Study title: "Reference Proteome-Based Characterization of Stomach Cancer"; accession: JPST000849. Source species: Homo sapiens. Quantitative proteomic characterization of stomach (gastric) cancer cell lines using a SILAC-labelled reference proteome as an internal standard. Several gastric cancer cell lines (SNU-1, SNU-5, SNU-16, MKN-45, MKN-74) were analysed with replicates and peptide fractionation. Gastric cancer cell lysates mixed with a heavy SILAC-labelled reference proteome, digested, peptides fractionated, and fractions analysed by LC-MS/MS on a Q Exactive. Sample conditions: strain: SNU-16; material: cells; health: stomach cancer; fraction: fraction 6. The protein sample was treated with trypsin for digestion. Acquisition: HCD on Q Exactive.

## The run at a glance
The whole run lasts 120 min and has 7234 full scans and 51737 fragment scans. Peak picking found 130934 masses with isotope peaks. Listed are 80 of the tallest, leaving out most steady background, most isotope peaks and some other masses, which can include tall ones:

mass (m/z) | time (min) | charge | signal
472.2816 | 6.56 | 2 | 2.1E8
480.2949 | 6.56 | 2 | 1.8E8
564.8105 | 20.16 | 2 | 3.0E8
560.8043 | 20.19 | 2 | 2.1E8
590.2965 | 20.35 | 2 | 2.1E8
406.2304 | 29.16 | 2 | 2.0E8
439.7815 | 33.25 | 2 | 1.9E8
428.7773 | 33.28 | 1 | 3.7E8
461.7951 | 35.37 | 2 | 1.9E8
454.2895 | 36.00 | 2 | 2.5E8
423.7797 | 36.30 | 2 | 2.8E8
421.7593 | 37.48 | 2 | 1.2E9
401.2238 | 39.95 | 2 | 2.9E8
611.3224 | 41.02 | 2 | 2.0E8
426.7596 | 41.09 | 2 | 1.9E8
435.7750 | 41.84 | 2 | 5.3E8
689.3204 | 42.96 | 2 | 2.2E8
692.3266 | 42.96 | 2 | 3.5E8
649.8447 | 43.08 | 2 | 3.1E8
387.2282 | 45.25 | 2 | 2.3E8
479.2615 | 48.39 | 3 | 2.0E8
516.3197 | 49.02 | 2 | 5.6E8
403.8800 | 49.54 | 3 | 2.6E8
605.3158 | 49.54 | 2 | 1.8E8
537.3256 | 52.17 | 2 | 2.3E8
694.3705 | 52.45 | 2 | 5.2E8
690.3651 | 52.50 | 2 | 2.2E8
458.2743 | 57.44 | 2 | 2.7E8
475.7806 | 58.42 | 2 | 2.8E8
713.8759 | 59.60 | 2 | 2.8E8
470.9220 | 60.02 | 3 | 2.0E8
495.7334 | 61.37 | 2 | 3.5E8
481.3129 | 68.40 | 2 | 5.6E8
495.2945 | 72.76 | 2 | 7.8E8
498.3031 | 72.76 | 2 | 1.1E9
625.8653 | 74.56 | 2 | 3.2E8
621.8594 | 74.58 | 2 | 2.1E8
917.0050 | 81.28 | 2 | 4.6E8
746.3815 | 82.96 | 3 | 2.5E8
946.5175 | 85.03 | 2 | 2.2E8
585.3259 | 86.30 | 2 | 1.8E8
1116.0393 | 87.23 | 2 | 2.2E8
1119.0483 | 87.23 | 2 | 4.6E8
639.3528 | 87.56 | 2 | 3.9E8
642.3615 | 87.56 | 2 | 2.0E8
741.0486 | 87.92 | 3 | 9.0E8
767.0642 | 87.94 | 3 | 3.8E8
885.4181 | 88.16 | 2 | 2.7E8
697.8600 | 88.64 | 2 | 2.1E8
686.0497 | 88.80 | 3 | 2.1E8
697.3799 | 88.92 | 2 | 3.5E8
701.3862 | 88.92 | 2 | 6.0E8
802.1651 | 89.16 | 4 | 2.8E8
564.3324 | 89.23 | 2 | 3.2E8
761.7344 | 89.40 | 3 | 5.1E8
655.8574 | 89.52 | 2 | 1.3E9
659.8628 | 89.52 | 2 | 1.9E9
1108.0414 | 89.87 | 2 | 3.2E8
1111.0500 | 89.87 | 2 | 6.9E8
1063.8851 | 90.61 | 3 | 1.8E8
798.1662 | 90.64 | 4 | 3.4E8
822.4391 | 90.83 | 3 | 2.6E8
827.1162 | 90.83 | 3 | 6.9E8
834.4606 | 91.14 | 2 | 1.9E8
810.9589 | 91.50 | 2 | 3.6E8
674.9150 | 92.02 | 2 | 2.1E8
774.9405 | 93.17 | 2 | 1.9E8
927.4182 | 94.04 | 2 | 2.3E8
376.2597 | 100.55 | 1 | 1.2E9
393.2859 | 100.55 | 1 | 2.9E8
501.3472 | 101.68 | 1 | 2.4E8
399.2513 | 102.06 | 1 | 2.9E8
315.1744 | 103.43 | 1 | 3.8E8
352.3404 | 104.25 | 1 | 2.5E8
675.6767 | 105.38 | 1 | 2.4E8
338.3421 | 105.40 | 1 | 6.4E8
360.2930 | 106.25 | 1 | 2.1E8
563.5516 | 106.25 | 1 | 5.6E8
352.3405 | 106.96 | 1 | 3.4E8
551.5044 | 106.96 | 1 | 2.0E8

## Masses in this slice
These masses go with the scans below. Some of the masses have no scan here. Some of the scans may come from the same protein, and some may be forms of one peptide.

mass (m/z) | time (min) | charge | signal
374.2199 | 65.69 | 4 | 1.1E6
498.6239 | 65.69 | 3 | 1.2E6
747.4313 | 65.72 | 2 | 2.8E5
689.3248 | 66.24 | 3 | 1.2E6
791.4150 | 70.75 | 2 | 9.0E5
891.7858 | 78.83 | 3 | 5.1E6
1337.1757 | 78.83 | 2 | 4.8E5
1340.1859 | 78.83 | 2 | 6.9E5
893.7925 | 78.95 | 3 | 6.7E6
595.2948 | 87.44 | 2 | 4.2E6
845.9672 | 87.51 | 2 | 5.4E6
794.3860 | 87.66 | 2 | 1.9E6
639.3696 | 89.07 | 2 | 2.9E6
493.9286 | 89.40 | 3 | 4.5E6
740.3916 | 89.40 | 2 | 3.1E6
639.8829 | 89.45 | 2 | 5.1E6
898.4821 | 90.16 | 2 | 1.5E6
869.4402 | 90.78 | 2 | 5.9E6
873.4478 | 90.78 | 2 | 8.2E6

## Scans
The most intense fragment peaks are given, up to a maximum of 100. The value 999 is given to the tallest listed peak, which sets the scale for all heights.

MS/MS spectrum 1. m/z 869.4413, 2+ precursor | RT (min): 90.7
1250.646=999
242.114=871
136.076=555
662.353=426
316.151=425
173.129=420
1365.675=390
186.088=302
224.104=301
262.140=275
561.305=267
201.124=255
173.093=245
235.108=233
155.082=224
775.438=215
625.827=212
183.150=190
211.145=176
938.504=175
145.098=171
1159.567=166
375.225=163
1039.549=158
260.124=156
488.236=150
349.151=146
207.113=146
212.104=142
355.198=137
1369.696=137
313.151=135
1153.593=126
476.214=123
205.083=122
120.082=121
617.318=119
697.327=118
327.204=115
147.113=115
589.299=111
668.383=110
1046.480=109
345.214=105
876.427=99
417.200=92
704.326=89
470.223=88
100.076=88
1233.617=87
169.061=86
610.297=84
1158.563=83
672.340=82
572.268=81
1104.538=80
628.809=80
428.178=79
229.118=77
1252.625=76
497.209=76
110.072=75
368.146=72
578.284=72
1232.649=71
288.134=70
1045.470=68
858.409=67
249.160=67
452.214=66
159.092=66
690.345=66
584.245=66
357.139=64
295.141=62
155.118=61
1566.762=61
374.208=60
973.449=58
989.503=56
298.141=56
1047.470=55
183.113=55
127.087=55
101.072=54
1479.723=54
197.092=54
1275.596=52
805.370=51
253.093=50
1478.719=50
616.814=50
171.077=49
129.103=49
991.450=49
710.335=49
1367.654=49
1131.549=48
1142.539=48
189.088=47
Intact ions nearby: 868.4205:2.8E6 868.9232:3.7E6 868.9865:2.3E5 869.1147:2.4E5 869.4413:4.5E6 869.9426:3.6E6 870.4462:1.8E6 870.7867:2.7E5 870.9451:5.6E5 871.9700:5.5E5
Proposed sequence: ATSIDPNTYITWIDK (confidence 99%)
Assignments: 147.11 is y1 | 262.14 is y2 | 375.23 is y3 | 561.31 is y4 | 662.35 is y5 | 775.44 is y6 | 938.50 is y7 | 1039.55 is y8 | 1153.59 is y9 | 1250.65 is y10 | 625.83 is y10++ | 1365.68 is y11 | 173.09 is b2 | 260.12 is b3 | 488.24 is b5 | 129.10 is y1-H2O | 1233.62 is y10-NH3 | 617.32 is y10-NH3++ | 155.08 is b2-H2O | 242.11 is b3-H2O | 355.20 is b4-H2O | 470.22 is b5-H2O | 1159.57 is b11-H2O | 145.10 is a2 | 171.08 is int TS-H2O | 173.13 is int SI-CO | 183.11 is int SI-H2O | 189.09 is int TS | 201.12 is int SI | 212.10 is int PN | 229.12 is int ID | 288.13 is int TW | 295.14 is int PNT-H2O | 298.14 is int SID-H2O | 313.15 is int PNT | 316.15 is int SID | 417.20 is int TSID | 428.18 is int DPNT | 476.21 is int PNTY | 589.30 is int PNTYI | 690.35 is int PNTYIT | 136.08 is imm Y | 159.09 is imm W

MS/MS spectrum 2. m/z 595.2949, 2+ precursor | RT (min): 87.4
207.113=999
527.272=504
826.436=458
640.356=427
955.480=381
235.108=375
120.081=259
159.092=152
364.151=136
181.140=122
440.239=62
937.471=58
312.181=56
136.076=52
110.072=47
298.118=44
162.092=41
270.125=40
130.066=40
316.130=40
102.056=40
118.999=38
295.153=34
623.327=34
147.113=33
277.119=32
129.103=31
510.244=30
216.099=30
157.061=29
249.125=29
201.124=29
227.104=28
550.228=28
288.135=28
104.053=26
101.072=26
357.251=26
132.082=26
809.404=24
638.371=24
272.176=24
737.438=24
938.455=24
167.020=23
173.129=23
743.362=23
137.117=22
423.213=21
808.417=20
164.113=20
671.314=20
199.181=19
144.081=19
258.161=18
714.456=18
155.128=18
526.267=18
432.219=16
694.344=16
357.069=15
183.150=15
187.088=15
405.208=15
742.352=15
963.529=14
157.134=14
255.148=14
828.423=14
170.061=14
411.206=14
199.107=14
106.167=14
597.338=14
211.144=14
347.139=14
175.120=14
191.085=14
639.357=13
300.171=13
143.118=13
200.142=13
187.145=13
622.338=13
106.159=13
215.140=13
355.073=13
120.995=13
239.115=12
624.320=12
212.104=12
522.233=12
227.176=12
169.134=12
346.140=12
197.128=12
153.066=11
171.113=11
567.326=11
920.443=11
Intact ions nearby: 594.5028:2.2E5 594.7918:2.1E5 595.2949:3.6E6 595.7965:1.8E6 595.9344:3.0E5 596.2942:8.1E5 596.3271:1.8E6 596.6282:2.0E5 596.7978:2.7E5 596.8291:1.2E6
Proposed sequence: SFEWLSQMR[Label:13C(6)] (confidence 99%)
Assignments: 181.14 is y1 | 312.18 is y2 | 440.24 is y3 | 527.27 is y4 | 640.36 is y5 | 826.44 is y6 | 955.48 is y7 | 235.11 is b2 | 364.15 is b3 | 550.23 is b4 | 164.11 is y1-NH3 | 295.15 is y2-NH3 | 423.21 is y3-NH3 | 510.24 is y4-NH3 | 623.33 is y5-NH3 | 809.40 is y6-NH3 | 405.21 is y6-NH3++ | 937.47 is y7-H2O | 938.46 is y7-NH3 | 346.14 is b3-H2O | 207.11 is a2 | 522.23 is a4 | 173.13 is int LS-CO | 201.12 is int LS | 216.10 is int SQ | 249.13 is int FE-CO | 272.18 is int WL-CO | 277.12 is int FE | 288.14 is int EW-CO | 298.12 is int EW-H2O | 300.17 is int WL | 316.13 is int EW | 347.14 is int SQM | 101.07 is imm Q | 102.06 is imm E | 104.05 is imm M | 120.08 is imm F | 159.09 is imm W

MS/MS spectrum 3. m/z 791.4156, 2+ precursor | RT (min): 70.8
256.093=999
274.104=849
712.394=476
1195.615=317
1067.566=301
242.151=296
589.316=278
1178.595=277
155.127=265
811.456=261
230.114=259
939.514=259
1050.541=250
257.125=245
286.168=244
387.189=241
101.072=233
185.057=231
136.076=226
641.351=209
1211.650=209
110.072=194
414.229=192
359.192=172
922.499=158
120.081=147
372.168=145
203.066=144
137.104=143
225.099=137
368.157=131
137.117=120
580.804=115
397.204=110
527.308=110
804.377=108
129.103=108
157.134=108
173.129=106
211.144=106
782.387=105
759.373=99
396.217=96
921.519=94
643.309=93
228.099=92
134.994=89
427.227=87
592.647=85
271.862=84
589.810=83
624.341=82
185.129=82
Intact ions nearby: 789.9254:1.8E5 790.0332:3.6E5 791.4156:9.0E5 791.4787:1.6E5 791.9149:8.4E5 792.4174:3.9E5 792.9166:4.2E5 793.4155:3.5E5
Proposed sequence: DSAIQQQVANLQMK[Label:13C(6)15N(2)] (confidence 99%)
Assignments: 155.13 is y1 | 286.17 is y2 | 414.23 is y3 | 527.31 is y4 | 641.35 is y5 | 712.39 is y6 | 811.46 is y7 | 939.51 is y8 | 1067.57 is y9 | 1195.62 is y10 | 203.07 is b2 | 274.10 is b3 | 387.19 is b4 | 643.31 is b6 | 137.12 is y1-H2O | 396.22 is y3-H2O | 397.20 is y3-NH3 | 922.50 is y8-NH3 | 1050.54 is y9-NH3 | 1178.60 is y10-NH3 | 589.81 is y10-NH3++ | 185.06 is b2-H2O | 256.09 is b3-H2O | 359.19 is a4 | 157.13 is int AI-CO | 185.13 is int AI | 242.15 is int IQ | 257.13 is int QQ | 101.07 is imm Q

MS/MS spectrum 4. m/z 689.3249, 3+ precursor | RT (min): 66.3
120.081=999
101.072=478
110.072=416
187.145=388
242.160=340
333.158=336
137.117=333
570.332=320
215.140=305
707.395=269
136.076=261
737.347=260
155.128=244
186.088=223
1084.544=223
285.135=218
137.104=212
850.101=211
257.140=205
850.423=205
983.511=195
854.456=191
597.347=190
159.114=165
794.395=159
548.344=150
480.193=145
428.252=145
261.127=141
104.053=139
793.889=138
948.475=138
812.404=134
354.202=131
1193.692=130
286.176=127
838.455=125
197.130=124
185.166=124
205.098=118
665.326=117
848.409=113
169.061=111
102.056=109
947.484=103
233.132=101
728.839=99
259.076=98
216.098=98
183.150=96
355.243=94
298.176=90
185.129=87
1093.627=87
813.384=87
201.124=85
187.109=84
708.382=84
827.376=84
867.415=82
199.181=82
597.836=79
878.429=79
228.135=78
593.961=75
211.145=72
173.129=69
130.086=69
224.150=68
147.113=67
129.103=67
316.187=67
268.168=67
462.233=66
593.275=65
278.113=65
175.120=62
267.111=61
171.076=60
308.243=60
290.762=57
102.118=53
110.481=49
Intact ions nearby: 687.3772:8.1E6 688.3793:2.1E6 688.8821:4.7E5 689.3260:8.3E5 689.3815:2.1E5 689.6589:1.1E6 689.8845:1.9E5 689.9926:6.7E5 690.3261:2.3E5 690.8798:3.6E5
Proposed sequence: FGQM[Oxidation]LGSNMTEFHSQISK[Label:13C(6)15N(2)] (confidence 99%)
Assignments: 155.13 is y1 | 242.16 is y2 | 355.24 is y3 | 570.33 is y5 | 707.40 is y6 | 354.20 is y6++ | 854.46 is y7 | 983.51 is y8 | 1084.54 is y9 | 665.33 is y11++ | 737.35 is y13++ | 793.89 is y14++ | 867.42 is y15++ | 205.10 is b2 | 333.16 is b3 | 480.19 is b4 | 593.28 is b5 | 137.12 is y1-H2O | 224.15 is y2-H2O | 728.84 is y13-NH3++ | 101.07 is imm Q | 102.06 is imm E | 104.05 is imm M | 110.07 is imm H | 120.08 is imm F | 794.40 is y14++ isotope

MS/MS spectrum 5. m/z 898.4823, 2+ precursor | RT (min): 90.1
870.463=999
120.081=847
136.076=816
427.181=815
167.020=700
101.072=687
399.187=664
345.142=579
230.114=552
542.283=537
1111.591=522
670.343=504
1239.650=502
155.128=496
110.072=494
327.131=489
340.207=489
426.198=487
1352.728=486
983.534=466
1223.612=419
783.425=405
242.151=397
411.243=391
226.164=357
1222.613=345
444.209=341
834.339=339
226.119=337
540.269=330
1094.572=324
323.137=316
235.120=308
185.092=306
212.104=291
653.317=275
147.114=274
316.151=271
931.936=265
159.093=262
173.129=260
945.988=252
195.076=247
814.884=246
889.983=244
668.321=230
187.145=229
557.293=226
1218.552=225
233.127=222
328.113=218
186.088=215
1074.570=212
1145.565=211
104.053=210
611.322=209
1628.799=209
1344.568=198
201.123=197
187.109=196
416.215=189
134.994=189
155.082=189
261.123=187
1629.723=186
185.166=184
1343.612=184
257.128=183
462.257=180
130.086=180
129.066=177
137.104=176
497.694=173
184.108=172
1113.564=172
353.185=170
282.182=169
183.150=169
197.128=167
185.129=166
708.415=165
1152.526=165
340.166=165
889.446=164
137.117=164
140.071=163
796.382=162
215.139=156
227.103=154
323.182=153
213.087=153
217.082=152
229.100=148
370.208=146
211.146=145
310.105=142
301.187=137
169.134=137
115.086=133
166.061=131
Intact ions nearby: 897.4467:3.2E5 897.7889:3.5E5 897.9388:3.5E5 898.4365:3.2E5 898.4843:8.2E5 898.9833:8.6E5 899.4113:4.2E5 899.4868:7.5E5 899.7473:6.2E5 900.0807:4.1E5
Proposed sequence: QTDVLQQLSIQMANAK[Label:13C(6)15N(2)] (confidence 99%)
Assignments: 155.13 is y1 | 226.16 is y2 | 340.21 is y3 | 411.24 is y4 | 542.28 is y5 | 670.34 is y6 | 783.43 is y7 | 870.46 is y8 | 983.53 is y9 | 1111.59 is y10 | 1239.65 is y11 | 1352.73 is y12 | 230.11 is b2 | 345.14 is b3 | 444.21 is b4 | 557.29 is b5 | 137.12 is y1-H2O | 323.18 is y3-NH3 | 653.32 is y6-NH3 | 1094.57 is y10-NH3 | 1222.61 is y11-NH3 | 611.32 is y11-H2O++ | 212.10 is b2-H2O | 213.09 is b2-NH3 | 327.13 is b3-H2O | 328.11 is b3-NH3 | 426.20 is b4-H2O | 427.18 is b4-NH3 | 540.27 is b5-NH3 | 668.32 is b6-NH3 | 796.38 is b7-NH3 | 101.07 is a1 | 416.22 is a4 | 173.13 is int LS-CO | 186.09 is int AN | 201.12 is int LS | 217.08 is int TD | 242.15 is int LQ | 316.15 is int TDV | 370.21 is int LQQ | 104.05 is imm M | 1223.61 is y11-NH3 isotope

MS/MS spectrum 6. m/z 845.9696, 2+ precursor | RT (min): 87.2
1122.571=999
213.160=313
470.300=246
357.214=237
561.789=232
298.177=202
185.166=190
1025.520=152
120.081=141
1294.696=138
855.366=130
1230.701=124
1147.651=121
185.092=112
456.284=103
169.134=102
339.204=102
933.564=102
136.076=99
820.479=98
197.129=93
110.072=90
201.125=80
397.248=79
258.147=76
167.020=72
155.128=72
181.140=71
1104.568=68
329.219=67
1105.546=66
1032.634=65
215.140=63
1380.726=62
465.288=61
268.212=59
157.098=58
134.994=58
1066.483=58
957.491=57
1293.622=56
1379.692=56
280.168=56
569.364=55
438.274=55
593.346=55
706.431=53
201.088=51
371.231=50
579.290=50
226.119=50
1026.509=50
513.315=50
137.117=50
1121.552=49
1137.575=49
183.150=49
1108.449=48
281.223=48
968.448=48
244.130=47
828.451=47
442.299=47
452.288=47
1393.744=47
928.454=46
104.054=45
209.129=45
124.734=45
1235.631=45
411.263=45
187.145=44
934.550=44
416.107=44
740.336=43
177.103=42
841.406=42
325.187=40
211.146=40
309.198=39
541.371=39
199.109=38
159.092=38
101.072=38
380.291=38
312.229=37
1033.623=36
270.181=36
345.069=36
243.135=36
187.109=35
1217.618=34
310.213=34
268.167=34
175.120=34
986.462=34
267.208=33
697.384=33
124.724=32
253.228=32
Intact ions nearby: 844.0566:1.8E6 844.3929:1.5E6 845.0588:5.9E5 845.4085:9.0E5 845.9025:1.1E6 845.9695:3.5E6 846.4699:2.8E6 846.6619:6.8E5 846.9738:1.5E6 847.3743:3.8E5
Proposed sequence: SPLVM[Oxidation]DVLNIQGVQR[Label:13C(6)] (confidence 99%)
Assignments: 181.14 is y1 | 309.20 is y2 | 465.29 is y4 | 593.35 is y5 | 706.43 is y6 | 820.48 is y7 | 933.56 is y8 | 1032.63 is y9 | 1147.65 is y10 | 1294.70 is y11 | 1393.74 is y12 | 697.38 is y12++ | 185.09 is b2 | 298.18 is b3 | 397.25 is b4 | 280.17 is b3-H2O | 157.10 is a2 | 270.18 is a3 | 101.07 is imm Q | 104.05 is imm M

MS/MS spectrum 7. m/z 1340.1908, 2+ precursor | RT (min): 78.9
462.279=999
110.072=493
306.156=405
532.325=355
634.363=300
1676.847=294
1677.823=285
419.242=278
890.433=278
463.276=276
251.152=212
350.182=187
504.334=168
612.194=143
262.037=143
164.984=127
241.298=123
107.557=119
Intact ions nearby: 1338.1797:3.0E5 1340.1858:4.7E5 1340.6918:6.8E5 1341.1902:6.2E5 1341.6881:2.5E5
Proposed sequence: PAHLLQDDISSSYTTTTTITAPPSR[Label:13C(6)] (confidence 90%)
Assignments: 462.28 is y4 | 634.36 is y6 | 1676.85 is y16 | 306.16 is b3 | 419.24 is b4 | 532.33 is b5 | 890.43 is b8 | 504.33 is a5 | 251.15 is int HL | 110.07 is imm H

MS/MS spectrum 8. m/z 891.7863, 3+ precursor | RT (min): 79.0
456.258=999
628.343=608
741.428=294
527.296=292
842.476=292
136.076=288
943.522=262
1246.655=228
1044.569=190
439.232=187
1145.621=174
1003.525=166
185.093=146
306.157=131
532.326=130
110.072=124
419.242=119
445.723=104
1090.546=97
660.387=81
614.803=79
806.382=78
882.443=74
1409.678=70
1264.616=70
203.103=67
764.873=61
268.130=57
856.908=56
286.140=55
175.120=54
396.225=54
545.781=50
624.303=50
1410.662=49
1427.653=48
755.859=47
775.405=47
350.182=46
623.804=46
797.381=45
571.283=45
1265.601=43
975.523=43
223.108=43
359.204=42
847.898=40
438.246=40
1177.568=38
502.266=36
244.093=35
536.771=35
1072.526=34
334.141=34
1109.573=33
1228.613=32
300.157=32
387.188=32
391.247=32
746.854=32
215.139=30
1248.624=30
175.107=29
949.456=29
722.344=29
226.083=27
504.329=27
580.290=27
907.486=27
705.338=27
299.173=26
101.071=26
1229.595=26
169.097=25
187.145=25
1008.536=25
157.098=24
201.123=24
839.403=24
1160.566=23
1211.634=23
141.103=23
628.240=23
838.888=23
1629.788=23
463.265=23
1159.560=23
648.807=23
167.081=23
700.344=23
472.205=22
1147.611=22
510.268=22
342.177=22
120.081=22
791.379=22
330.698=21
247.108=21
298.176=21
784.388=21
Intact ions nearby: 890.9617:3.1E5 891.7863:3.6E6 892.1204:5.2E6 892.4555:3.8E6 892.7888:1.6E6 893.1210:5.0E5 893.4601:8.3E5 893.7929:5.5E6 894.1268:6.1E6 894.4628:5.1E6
Relative to scan 7, this peptide measures about 6.03 Da lighter. Recurring here: scan 7's b3, b4 and b5. Moved by the same mass: scan 7's y4 to 456.26, y6 to 628.34.
Proposed sequence: PAHLLQDDISSSYTTTTTITAPPSR (confidence 99%)
Assignments: 175.12 is y1 | 359.20 is y3 | 456.26 is y4 | 527.30 is y5 | 628.34 is y6 | 741.43 is y7 | 842.48 is y8 | 943.52 is y9 | 1044.57 is y10 | 1145.62 is y11 | 1246.66 is y12 | 169.10 is b2 | 306.16 is b3 | 419.24 is b4 | 532.33 is b5 | 660.39 is b6 | 330.70 is b6++ | 775.41 is b7 | 445.72 is b8++ | 1003.53 is b9 | 502.27 is b9++ | 1090.55 is b10 | 545.78 is b10++ | 1264.62 is b12 | 764.87 is b14++ | 1629.79 is b15 | 342.18 is y3-NH3 | 438.25 is y4-H2O | 439.23 is y4-NH3 | 510.27 is y5-NH3 | 463.27 is y9-H2O++ | 536.77 is b10-H2O++ | 1160.57 is b11-NH3 | 580.29 is b11-H2O++ | 623.80 is b12-H2O++ | 624.30 is b12-NH3++ | 1409.68 is b13-H2O | 1410.66 is b13-NH3 | 705.34 is b13-H2O++ | 755.86 is b14-H2O++ | 806.38 is b15-H2O++ | 856.91 is b16-H2O++ | 141.10 is a2 | 391.25 is a4 | 504.33 is a5 | 975.52 is a9 | 157.10 is int PS-CO | 167.08 is int PS-H2O | 175.11 is int TT-CO | 185.09 is int PS | 187.15 is int TI-CO | 201.12 is int IS | 203.10 is int TT | 215.14 is int TI | 244.09 is int QD | 472.21 is int LQDD | 101.07 is imm Q | 110.07 is imm H | 136.08 is imm Y

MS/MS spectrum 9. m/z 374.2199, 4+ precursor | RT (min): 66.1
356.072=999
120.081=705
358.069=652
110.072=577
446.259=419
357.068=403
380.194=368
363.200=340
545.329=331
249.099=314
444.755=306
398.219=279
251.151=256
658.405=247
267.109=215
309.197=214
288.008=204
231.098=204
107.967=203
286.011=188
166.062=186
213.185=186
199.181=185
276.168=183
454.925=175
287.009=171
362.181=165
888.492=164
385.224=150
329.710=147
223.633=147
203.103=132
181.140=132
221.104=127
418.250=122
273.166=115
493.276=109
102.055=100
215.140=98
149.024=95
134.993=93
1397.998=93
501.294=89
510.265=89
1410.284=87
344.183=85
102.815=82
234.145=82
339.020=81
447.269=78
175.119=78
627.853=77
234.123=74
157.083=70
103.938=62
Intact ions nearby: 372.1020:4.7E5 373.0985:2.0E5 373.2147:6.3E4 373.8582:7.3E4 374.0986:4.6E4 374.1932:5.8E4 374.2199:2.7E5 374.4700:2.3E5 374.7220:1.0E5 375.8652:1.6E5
Proposed sequence: LEHLITELVHQR[Label:13C(6)] (confidence 98%)
Assignments: 181.14 is y1 | 309.20 is y2 | 446.26 is y3 | 223.63 is y3++ | 545.33 is y4 | 273.17 is y4++ | 658.41 is y5 | 329.71 is y5++ | 888.49 is y7 | 444.76 is y7++ | 501.29 is y8++ | 380.19 is b3 | 493.28 is b4 | 385.22 is y6-H2O++ | 362.18 is b3-H2O | 215.14 is a2 | 344.18 is int ITE | 102.06 is imm E | 110.07 is imm H

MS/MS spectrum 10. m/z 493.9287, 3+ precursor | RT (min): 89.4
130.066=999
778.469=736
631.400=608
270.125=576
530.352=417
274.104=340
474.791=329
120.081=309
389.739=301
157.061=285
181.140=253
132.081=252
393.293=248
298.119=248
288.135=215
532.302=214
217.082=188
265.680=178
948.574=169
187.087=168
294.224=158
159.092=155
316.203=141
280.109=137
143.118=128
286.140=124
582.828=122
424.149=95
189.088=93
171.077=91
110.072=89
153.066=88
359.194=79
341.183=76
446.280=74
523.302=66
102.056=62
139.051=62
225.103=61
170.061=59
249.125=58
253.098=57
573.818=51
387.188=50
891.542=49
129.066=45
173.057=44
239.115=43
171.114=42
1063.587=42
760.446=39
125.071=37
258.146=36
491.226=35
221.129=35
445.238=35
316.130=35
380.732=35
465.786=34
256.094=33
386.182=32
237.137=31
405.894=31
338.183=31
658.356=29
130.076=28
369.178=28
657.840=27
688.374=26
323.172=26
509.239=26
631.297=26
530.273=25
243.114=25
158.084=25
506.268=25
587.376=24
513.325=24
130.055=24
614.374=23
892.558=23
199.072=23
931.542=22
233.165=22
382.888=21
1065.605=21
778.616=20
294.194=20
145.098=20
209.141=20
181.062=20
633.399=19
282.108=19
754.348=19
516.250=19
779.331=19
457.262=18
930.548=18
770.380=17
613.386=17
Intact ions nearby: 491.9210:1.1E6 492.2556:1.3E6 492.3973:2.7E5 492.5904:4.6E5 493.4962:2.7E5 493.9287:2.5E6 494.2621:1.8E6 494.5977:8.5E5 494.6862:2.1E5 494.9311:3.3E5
Proposed sequence: EWTDGLFTHVLR[Label:13C(6)] (confidence 99%)
Assignments: 181.14 is y1 | 294.22 is y2 | 393.29 is y3 | 530.35 is y4 | 265.68 is y4++ | 631.40 is y5 | 316.20 is y5++ | 778.47 is y6 | 389.74 is y6++ | 446.28 is y7++ | 948.57 is y8 | 474.79 is y8++ | 532.30 is y9++ | 582.83 is y10++ | 316.13 is b2 | 513.33 is y4-NH3 | 613.39 is y5-H2O | 614.37 is y5-NH3 | 380.73 is y6-H2O++ | 931.54 is y8-NH3 | 465.79 is y8-H2O++ | 523.30 is y9-H2O++ | 573.82 is y10-H2O++ | 298.12 is b2-H2O | 102.06 is a1 | 288.14 is a2 | 143.12 is int GL-CO | 171.11 is int GL | 173.06 is int DG | 189.09 is int TD-CO | 199.07 is int TD-H2O | 209.14 is int HV-CO | 217.08 is int TD | 221.13 is int FT-CO | 237.14 is int HV | 239.12 is int TH | 249.13 is int FT | 256.09 is int TDG-H2O | 274.10 is int TDG | 286.14 is int DGL | 338.18 is int THV | 386.18 is int FTH | 387.19 is int TDGL | 110.07 is imm H | 120.08 is imm F | 159.09 is imm W

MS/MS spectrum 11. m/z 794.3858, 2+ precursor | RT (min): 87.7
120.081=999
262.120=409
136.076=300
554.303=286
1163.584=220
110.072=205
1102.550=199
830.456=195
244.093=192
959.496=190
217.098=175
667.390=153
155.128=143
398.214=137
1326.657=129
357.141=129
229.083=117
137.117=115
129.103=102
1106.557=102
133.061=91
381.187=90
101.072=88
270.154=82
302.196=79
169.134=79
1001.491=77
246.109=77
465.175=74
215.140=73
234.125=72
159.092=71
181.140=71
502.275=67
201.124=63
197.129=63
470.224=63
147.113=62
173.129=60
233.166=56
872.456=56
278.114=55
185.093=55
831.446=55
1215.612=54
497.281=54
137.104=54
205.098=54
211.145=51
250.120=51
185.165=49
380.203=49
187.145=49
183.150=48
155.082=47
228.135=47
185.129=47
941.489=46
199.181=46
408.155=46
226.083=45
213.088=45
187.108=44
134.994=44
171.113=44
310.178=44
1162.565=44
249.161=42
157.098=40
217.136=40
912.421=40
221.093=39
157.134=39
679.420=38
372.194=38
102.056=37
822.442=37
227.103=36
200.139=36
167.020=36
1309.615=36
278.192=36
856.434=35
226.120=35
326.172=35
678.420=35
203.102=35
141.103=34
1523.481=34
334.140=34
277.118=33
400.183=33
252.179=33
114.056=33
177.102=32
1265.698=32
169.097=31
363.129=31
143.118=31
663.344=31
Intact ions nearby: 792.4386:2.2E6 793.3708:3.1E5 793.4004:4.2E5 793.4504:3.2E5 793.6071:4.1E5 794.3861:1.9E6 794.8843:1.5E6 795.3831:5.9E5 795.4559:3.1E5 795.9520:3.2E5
Proposed sequence: FNYGFEYLGVQDK[Label:13C(6)15N(2)] (confidence 99%)
Assignments: 155.13 is y1 | 270.15 is y2 | 398.21 is y3 | 497.28 is y4 | 554.30 is y5 | 667.39 is y6 | 830.46 is y7 | 959.50 is y8 | 1106.56 is y9 | 1163.58 is y10 | 1326.66 is y11 | 262.12 is b2 | 137.12 is y1-H2O | 380.20 is y3-H2O | 381.19 is y3-NH3 | 941.49 is y8-H2O | 1309.62 is y11-NH3 | 408.16 is b3-NH3 | 465.18 is b4-NH3 | 234.13 is a2 | 129.10 is int GV-CO | 143.12 is int LG-CO | 157.10 is int GV | 171.11 is int LG | 177.10 is int GF-CO | 200.14 is int VQ-CO | 205.10 is int GF | 221.09 is int YG | 228.14 is int VQ | 244.09 is int QD | 250.12 is int NY-CO | 277.12 is int FE | 278.11 is int NY | 334.14 is int GFE | 400.18 is int GVQD | 101.07 is imm Q | 102.06 is imm E | 120.08 is imm F | 136.08 is imm Y

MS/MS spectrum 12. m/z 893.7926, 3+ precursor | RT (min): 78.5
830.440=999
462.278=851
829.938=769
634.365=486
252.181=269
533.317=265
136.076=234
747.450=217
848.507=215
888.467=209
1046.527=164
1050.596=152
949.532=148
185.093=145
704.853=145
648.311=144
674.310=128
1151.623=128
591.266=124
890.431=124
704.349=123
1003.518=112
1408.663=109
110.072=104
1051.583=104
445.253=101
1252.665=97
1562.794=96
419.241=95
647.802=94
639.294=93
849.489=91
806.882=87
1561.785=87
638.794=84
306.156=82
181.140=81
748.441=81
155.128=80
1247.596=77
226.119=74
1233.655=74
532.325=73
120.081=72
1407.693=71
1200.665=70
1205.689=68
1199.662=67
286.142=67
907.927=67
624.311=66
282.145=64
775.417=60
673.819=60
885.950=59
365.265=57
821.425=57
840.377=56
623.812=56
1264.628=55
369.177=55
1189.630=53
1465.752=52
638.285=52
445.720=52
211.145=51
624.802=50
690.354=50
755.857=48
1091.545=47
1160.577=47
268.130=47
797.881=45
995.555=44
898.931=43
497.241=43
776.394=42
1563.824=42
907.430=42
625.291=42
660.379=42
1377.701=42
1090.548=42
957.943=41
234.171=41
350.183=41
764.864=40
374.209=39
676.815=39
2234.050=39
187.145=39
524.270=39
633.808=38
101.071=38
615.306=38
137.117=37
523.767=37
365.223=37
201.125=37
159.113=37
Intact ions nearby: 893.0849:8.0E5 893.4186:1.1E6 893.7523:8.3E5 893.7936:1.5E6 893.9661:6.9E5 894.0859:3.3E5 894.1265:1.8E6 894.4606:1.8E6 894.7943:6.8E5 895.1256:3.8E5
Same neutral mass as scan 7, in a different charge state and at about the same time. Shared peaks include scan 7's b3, b4, b5, b8, y4 and y6.
Proposed sequence: PAHLLQDDISSSYTTTTTITAPPSR[Label:13C(6)] (confidence 99%)
Assignments: 181.14 is y1 | 365.22 is y3 | 462.28 is y4 | 533.32 is y5 | 634.37 is y6 | 747.45 is y7 | 848.51 is y8 | 949.53 is y9 | 1050.60 is y10 | 1151.62 is y11 | 1252.67 is y12 | 306.16 is b3 | 419.24 is b4 | 532.33 is b5 | 660.38 is b6 | 775.42 is b7 | 890.43 is b8 | 445.72 is b8++ | 1003.52 is b9 | 1090.55 is b10 | 1264.63 is b12 | 764.86 is b14++ | 445.25 is y4-NH3 | 1160.58 is b11-NH3 | 1247.60 is b12-NH3 | 623.81 is b12-H2O++ | 624.31 is b12-NH3++ | 755.86 is b14-H2O++ | 806.88 is b15-NH3++ | 907.43 is b17-H2O++ | 907.93 is b17-NH3++ | 957.94 is b18-H2O++ | 185.09 is int PS | 201.13 is int IS | 282.15 is int PPS | 101.07 is imm Q | 110.07 is imm H | 136.08 is imm Y | 1091.55 is b10 isotope

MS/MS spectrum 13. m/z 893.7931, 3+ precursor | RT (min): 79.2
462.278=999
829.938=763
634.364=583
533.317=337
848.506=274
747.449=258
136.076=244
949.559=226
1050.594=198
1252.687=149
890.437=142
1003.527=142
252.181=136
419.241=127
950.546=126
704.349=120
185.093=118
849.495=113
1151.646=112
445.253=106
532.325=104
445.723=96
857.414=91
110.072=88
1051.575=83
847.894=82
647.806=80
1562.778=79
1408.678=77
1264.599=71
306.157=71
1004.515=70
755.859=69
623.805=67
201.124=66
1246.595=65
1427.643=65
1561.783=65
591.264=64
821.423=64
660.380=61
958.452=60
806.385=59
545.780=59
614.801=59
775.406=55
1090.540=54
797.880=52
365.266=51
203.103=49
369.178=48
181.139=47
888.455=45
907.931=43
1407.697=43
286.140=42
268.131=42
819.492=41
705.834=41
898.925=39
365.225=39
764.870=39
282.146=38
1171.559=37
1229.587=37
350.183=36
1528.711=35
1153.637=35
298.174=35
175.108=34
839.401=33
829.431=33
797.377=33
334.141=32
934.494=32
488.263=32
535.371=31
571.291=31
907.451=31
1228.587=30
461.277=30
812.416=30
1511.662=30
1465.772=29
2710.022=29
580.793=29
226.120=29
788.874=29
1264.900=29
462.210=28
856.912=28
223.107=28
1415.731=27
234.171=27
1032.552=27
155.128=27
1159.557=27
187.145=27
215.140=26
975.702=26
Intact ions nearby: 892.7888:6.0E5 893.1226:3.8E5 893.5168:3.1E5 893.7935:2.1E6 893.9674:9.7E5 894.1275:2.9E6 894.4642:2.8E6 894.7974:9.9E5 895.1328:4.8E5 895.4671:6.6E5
The same precursor as scan 12. The peaks in common include that scan's y4, y5, y6, y7, y8, y10, y11 and y12.
Proposed sequence: PAHLLQDDISSSYTTTTTITAPPSR[Label:13C(6)] (confidence 99%)
Assignments: 181.14 is y1 | 365.23 is y3 | 462.28 is y4 | 533.32 is y5 | 634.36 is y6 | 747.45 is y7 | 848.51 is y8 | 949.56 is y9 | 1050.59 is y10 | 1151.65 is y11 | 1252.69 is y12 | 1415.73 is y13 | 306.16 is b3 | 419.24 is b4 | 532.33 is b5 | 660.38 is b6 | 775.41 is b7 | 890.44 is b8 | 445.72 is b8++ | 1003.53 is b9 | 1090.54 is b10 | 545.78 is b10++ | 1264.60 is b12 | 1528.71 is b14 | 764.87 is b14++ | 445.25 is y4-NH3 | 1159.56 is b11-H2O | 580.79 is b11-NH3++ | 1246.60 is b12-H2O | 623.81 is b12-H2O++ | 705.83 is b13-NH3++ | 755.86 is b14-H2O++ | 806.39 is b15-H2O++ | 856.91 is b16-H2O++ | 857.41 is b16-NH3++ | 907.45 is b17-H2O++ | 907.93 is b17-NH3++ | 958.45 is b18-NH3++ | 175.11 is int TT-CO | 185.09 is int PS | 187.15 is int TI-CO | 201.12 is int IS | 203.10 is int TT | 215.14 is int TI | 282.15 is int PPS | 110.07 is imm H | 136.08 is imm Y

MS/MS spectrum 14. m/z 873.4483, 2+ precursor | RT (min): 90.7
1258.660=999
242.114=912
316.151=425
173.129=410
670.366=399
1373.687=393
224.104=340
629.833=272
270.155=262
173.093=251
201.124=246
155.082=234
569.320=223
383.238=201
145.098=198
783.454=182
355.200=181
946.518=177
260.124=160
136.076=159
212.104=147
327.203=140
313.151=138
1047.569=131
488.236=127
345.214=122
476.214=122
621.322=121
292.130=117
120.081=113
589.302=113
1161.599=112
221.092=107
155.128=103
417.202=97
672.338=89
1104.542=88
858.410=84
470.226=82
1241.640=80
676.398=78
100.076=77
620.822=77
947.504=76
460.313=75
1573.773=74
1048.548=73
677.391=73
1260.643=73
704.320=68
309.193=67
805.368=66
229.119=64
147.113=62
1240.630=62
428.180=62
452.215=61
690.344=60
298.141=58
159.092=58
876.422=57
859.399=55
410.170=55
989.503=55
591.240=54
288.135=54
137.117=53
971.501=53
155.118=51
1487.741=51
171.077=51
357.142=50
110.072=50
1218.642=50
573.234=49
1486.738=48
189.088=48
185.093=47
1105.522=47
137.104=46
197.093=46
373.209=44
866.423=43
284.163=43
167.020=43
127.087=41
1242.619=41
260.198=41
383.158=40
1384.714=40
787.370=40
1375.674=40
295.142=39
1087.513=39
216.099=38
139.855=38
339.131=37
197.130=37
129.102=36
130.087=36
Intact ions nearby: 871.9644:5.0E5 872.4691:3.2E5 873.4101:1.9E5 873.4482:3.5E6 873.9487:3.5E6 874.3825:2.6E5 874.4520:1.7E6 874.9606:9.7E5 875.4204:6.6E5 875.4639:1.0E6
Relative to scan 1, the neutral mass is about 8.01 Da heavier. Recurring here: scan 1's b2, b3 and b5. Shifted by that mass: scan 1's y1 to 155.13, y2 to 270.16, y3 to 383.24, y4 to 569.32, y5 to 670.37.
Proposed sequence: ATSIDPNTYITWIDK[Label:13C(6)15N(2)] (confidence 99%)
Assignments: 155.13 is y1 | 270.16 is y2 | 383.24 is y3 | 569.32 is y4 | 670.37 is y5 | 783.45 is y6 | 946.52 is y7 | 1047.57 is y8 | 1161.60 is y9 | 1258.66 is y10 | 629.83 is y10++ | 1373.69 is y11 | 173.09 is b2 | 260.12 is b3 | 373.21 is b4 | 488.24 is b5 | 137.12 is y1-H2O | 1241.64 is y10-NH3 | 620.82 is y10-H2O++ | 621.32 is y10-NH3++ | 155.08 is b2-H2O | 242.11 is b3-H2O | 355.20 is b4-H2O | 470.23 is b5-H2O | 145.10 is a2 | 345.21 is a4 | 171.08 is int TS-H2O | 173.13 is int SI-CO | 189.09 is int TS | 201.12 is int SI | 212.10 is int PN | 216.10 is int NT | 229.12 is int ID | 288.14 is int TW | 295.14 is int PNT-H2O | 298.14 is int SID-H2O | 313.15 is int PNT | 316.15 is int SID | 417.20 is int TSID | 428.18 is int DPNT | 476.21 is int PNTY | 589.30 is int PNTYI | 690.34 is int PNTYIT | 136.08 is imm Y | 159.09 is imm W

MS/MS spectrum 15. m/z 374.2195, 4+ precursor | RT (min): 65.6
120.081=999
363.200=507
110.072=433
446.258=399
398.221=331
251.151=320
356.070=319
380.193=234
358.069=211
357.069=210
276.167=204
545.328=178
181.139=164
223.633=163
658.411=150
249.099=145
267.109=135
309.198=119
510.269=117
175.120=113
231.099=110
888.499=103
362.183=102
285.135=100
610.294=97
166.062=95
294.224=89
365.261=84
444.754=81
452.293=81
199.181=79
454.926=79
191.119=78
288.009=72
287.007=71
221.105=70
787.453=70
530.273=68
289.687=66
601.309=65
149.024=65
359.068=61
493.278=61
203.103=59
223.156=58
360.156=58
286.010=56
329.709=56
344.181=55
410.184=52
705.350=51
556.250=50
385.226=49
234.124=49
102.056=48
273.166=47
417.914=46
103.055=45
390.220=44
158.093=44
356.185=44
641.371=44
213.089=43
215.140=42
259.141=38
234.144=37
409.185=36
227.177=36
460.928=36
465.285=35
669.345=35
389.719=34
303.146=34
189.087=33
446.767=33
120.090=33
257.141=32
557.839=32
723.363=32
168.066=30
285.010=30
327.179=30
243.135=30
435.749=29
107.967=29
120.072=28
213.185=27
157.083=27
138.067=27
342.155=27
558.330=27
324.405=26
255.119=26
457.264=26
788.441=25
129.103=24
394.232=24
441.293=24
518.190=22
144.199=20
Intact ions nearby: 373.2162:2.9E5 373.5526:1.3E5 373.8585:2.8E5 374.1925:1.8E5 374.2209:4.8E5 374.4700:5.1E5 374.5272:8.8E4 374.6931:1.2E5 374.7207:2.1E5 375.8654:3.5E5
Same precursor as scan 9 and at about the same time. Recurring here: scan 9's y3, y3++, y4, y4++, y5, y5++, y7 and y7++.
Proposed sequence: LEHLITELVHQR[Label:13C(6)] (confidence 99%)
Assignments: 181.14 is y1 | 309.20 is y2 | 446.26 is y3 | 223.63 is y3++ | 545.33 is y4 | 273.17 is y4++ | 658.41 is y5 | 329.71 is y5++ | 787.45 is y6 | 394.23 is y6++ | 888.50 is y7 | 444.75 is y7++ | 557.84 is y9++ | 417.91 is y10+++ | 460.93 is y11+++ | 243.14 is b2 | 380.19 is b3 | 493.28 is b4 | 385.23 is y6-H2O++ | 435.75 is y7-H2O++ | 362.18 is b3-H2O | 215.14 is a2 | 465.29 is a4 | 344.18 is int ITE | 457.26 is int LITE | 102.06 is imm E | 110.07 is imm H

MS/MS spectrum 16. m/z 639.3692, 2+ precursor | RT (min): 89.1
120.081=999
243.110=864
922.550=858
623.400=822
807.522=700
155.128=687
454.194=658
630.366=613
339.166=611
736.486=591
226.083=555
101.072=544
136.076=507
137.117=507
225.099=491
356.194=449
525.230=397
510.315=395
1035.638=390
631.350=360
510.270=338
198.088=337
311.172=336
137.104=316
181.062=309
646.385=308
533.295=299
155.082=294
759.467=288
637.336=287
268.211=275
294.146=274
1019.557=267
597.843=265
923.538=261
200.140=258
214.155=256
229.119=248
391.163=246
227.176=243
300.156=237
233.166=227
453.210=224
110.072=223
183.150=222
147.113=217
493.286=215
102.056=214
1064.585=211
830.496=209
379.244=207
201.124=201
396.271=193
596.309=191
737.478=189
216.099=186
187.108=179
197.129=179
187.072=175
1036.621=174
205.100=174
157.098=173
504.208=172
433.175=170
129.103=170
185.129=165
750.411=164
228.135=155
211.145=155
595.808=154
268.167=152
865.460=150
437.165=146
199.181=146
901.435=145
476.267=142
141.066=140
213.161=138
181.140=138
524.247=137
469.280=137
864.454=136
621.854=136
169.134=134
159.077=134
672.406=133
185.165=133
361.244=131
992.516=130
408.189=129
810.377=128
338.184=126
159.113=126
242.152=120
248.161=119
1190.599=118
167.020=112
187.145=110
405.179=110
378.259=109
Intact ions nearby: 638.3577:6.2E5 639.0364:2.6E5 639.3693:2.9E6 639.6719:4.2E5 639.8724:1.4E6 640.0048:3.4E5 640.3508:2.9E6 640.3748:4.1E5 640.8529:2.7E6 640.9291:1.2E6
Proposed sequence: QNLDALLNQLK[Label:13C(6)15N(2)] (confidence 99%)
Assignments: 155.13 is y1 | 268.21 is y2 | 396.27 is y3 | 510.32 is y4 | 623.40 is y5 | 736.49 is y6 | 807.52 is y7 | 922.55 is y8 | 1035.64 is y9 | 243.11 is b2 | 356.19 is b3 | 137.12 is y1-H2O | 378.26 is y3-H2O | 379.24 is y3-NH3 | 493.29 is y4-NH3 | 225.10 is b2-H2O | 226.08 is b2-NH3 | 338.18 is b3-H2O | 339.17 is b3-NH3 | 453.21 is b4-H2O | 454.19 is b4-NH3 | 524.25 is b5-H2O | 525.23 is b5-NH3 | 637.34 is b6-H2O | 750.41 is b7-H2O | 864.45 is b8-H2O | 992.52 is b9-H2O | 101.07 is a1 | 630.37 is prec-H2O++ | 159.08 is int DA-CO | 185.13 is int AL | 187.07 is int DA | 199.18 is int LL-CO | 200.14 is int NL-CO | 201.12 is int LD-CO | 214.16 is int QL-CO | 227.18 is int LL | 228.14 is int NL | 229.12 is int LD | 242.15 is int QL | 300.16 is int LDA | 469.28 is int LLNQ | 865.46 is b8-H2O isotope

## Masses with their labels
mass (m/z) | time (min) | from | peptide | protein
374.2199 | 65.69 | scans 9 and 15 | LEHLITELVHQR[Label:13C(6)] | DYNC1H1
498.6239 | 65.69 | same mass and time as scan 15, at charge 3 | LEHLITELVHQR[Label:13C(6)] | DYNC1H1
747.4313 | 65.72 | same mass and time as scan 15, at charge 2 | LEHLITELVHQR[Label:13C(6)] | DYNC1H1
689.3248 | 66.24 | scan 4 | FGQM[Oxidation]LGSNMTEFHSQISK[Label:13C(6)15N(2)] | DYNC1H1
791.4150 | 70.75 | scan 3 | DSAIQQQVANLQMK[Label:13C(6)15N(2)] | DYNC1H1
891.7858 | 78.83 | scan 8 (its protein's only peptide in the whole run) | PAHLLQDDISSSYTTTTTITAPPSR | SCD (rests on one peptide)
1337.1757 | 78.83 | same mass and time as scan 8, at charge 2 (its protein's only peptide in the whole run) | PAHLLQDDISSSYTTTTTITAPPSR | SCD (rests on one peptide)
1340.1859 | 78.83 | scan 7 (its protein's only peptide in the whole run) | PAHLLQDDISSSYTTTTTITAPPSR[Label:13C(6)] | SCD (rests on one peptide)
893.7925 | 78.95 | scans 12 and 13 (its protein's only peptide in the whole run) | PAHLLQDDISSSYTTTTTITAPPSR[Label:13C(6)] | SCD (rests on one peptide)
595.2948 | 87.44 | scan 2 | SFEWLSQMR[Label:13C(6)] | DYNC1H1
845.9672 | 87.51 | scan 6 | SPLVM[Oxidation]DVLNIQGVQR[Label:13C(6)] | DYNC1H1
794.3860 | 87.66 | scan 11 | FNYGFEYLGVQDK[Label:13C(6)15N(2)] | DYNC1H1
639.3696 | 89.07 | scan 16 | QNLDALLNQLK[Label:13C(6)15N(2)] | DYNC1H1
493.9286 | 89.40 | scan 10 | EWTDGLFTHVLR[Label:13C(6)] | DYNC1H1
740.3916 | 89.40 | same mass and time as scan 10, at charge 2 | EWTDGLFTHVLR[Label:13C(6)] | DYNC1H1
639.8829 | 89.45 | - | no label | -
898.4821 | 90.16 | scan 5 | QTDVLQQLSIQMANAK[Label:13C(6)15N(2)] | DYNC1H1
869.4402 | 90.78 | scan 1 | ATSIDPNTYITWIDK | DYNC1H1
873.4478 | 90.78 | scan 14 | ATSIDPNTYITWIDK[Label:13C(6)15N(2)] | DYNC1H1

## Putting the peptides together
- Scans 1, 2, 3, 4, 5, 6, 9, 10, 11, 14, 15 and 16: 10 peptides of Cytoplasmic dynein 1 heavy chain 1 (DYNC1H1, Q14204). These scans cover residues 1131-1148, 1229-1242, 1361-1371, 1585-1599, 1730-1744, 1808-1819, 1835-1843, 1850-1878 and 2274-2285 of its 4646 residues.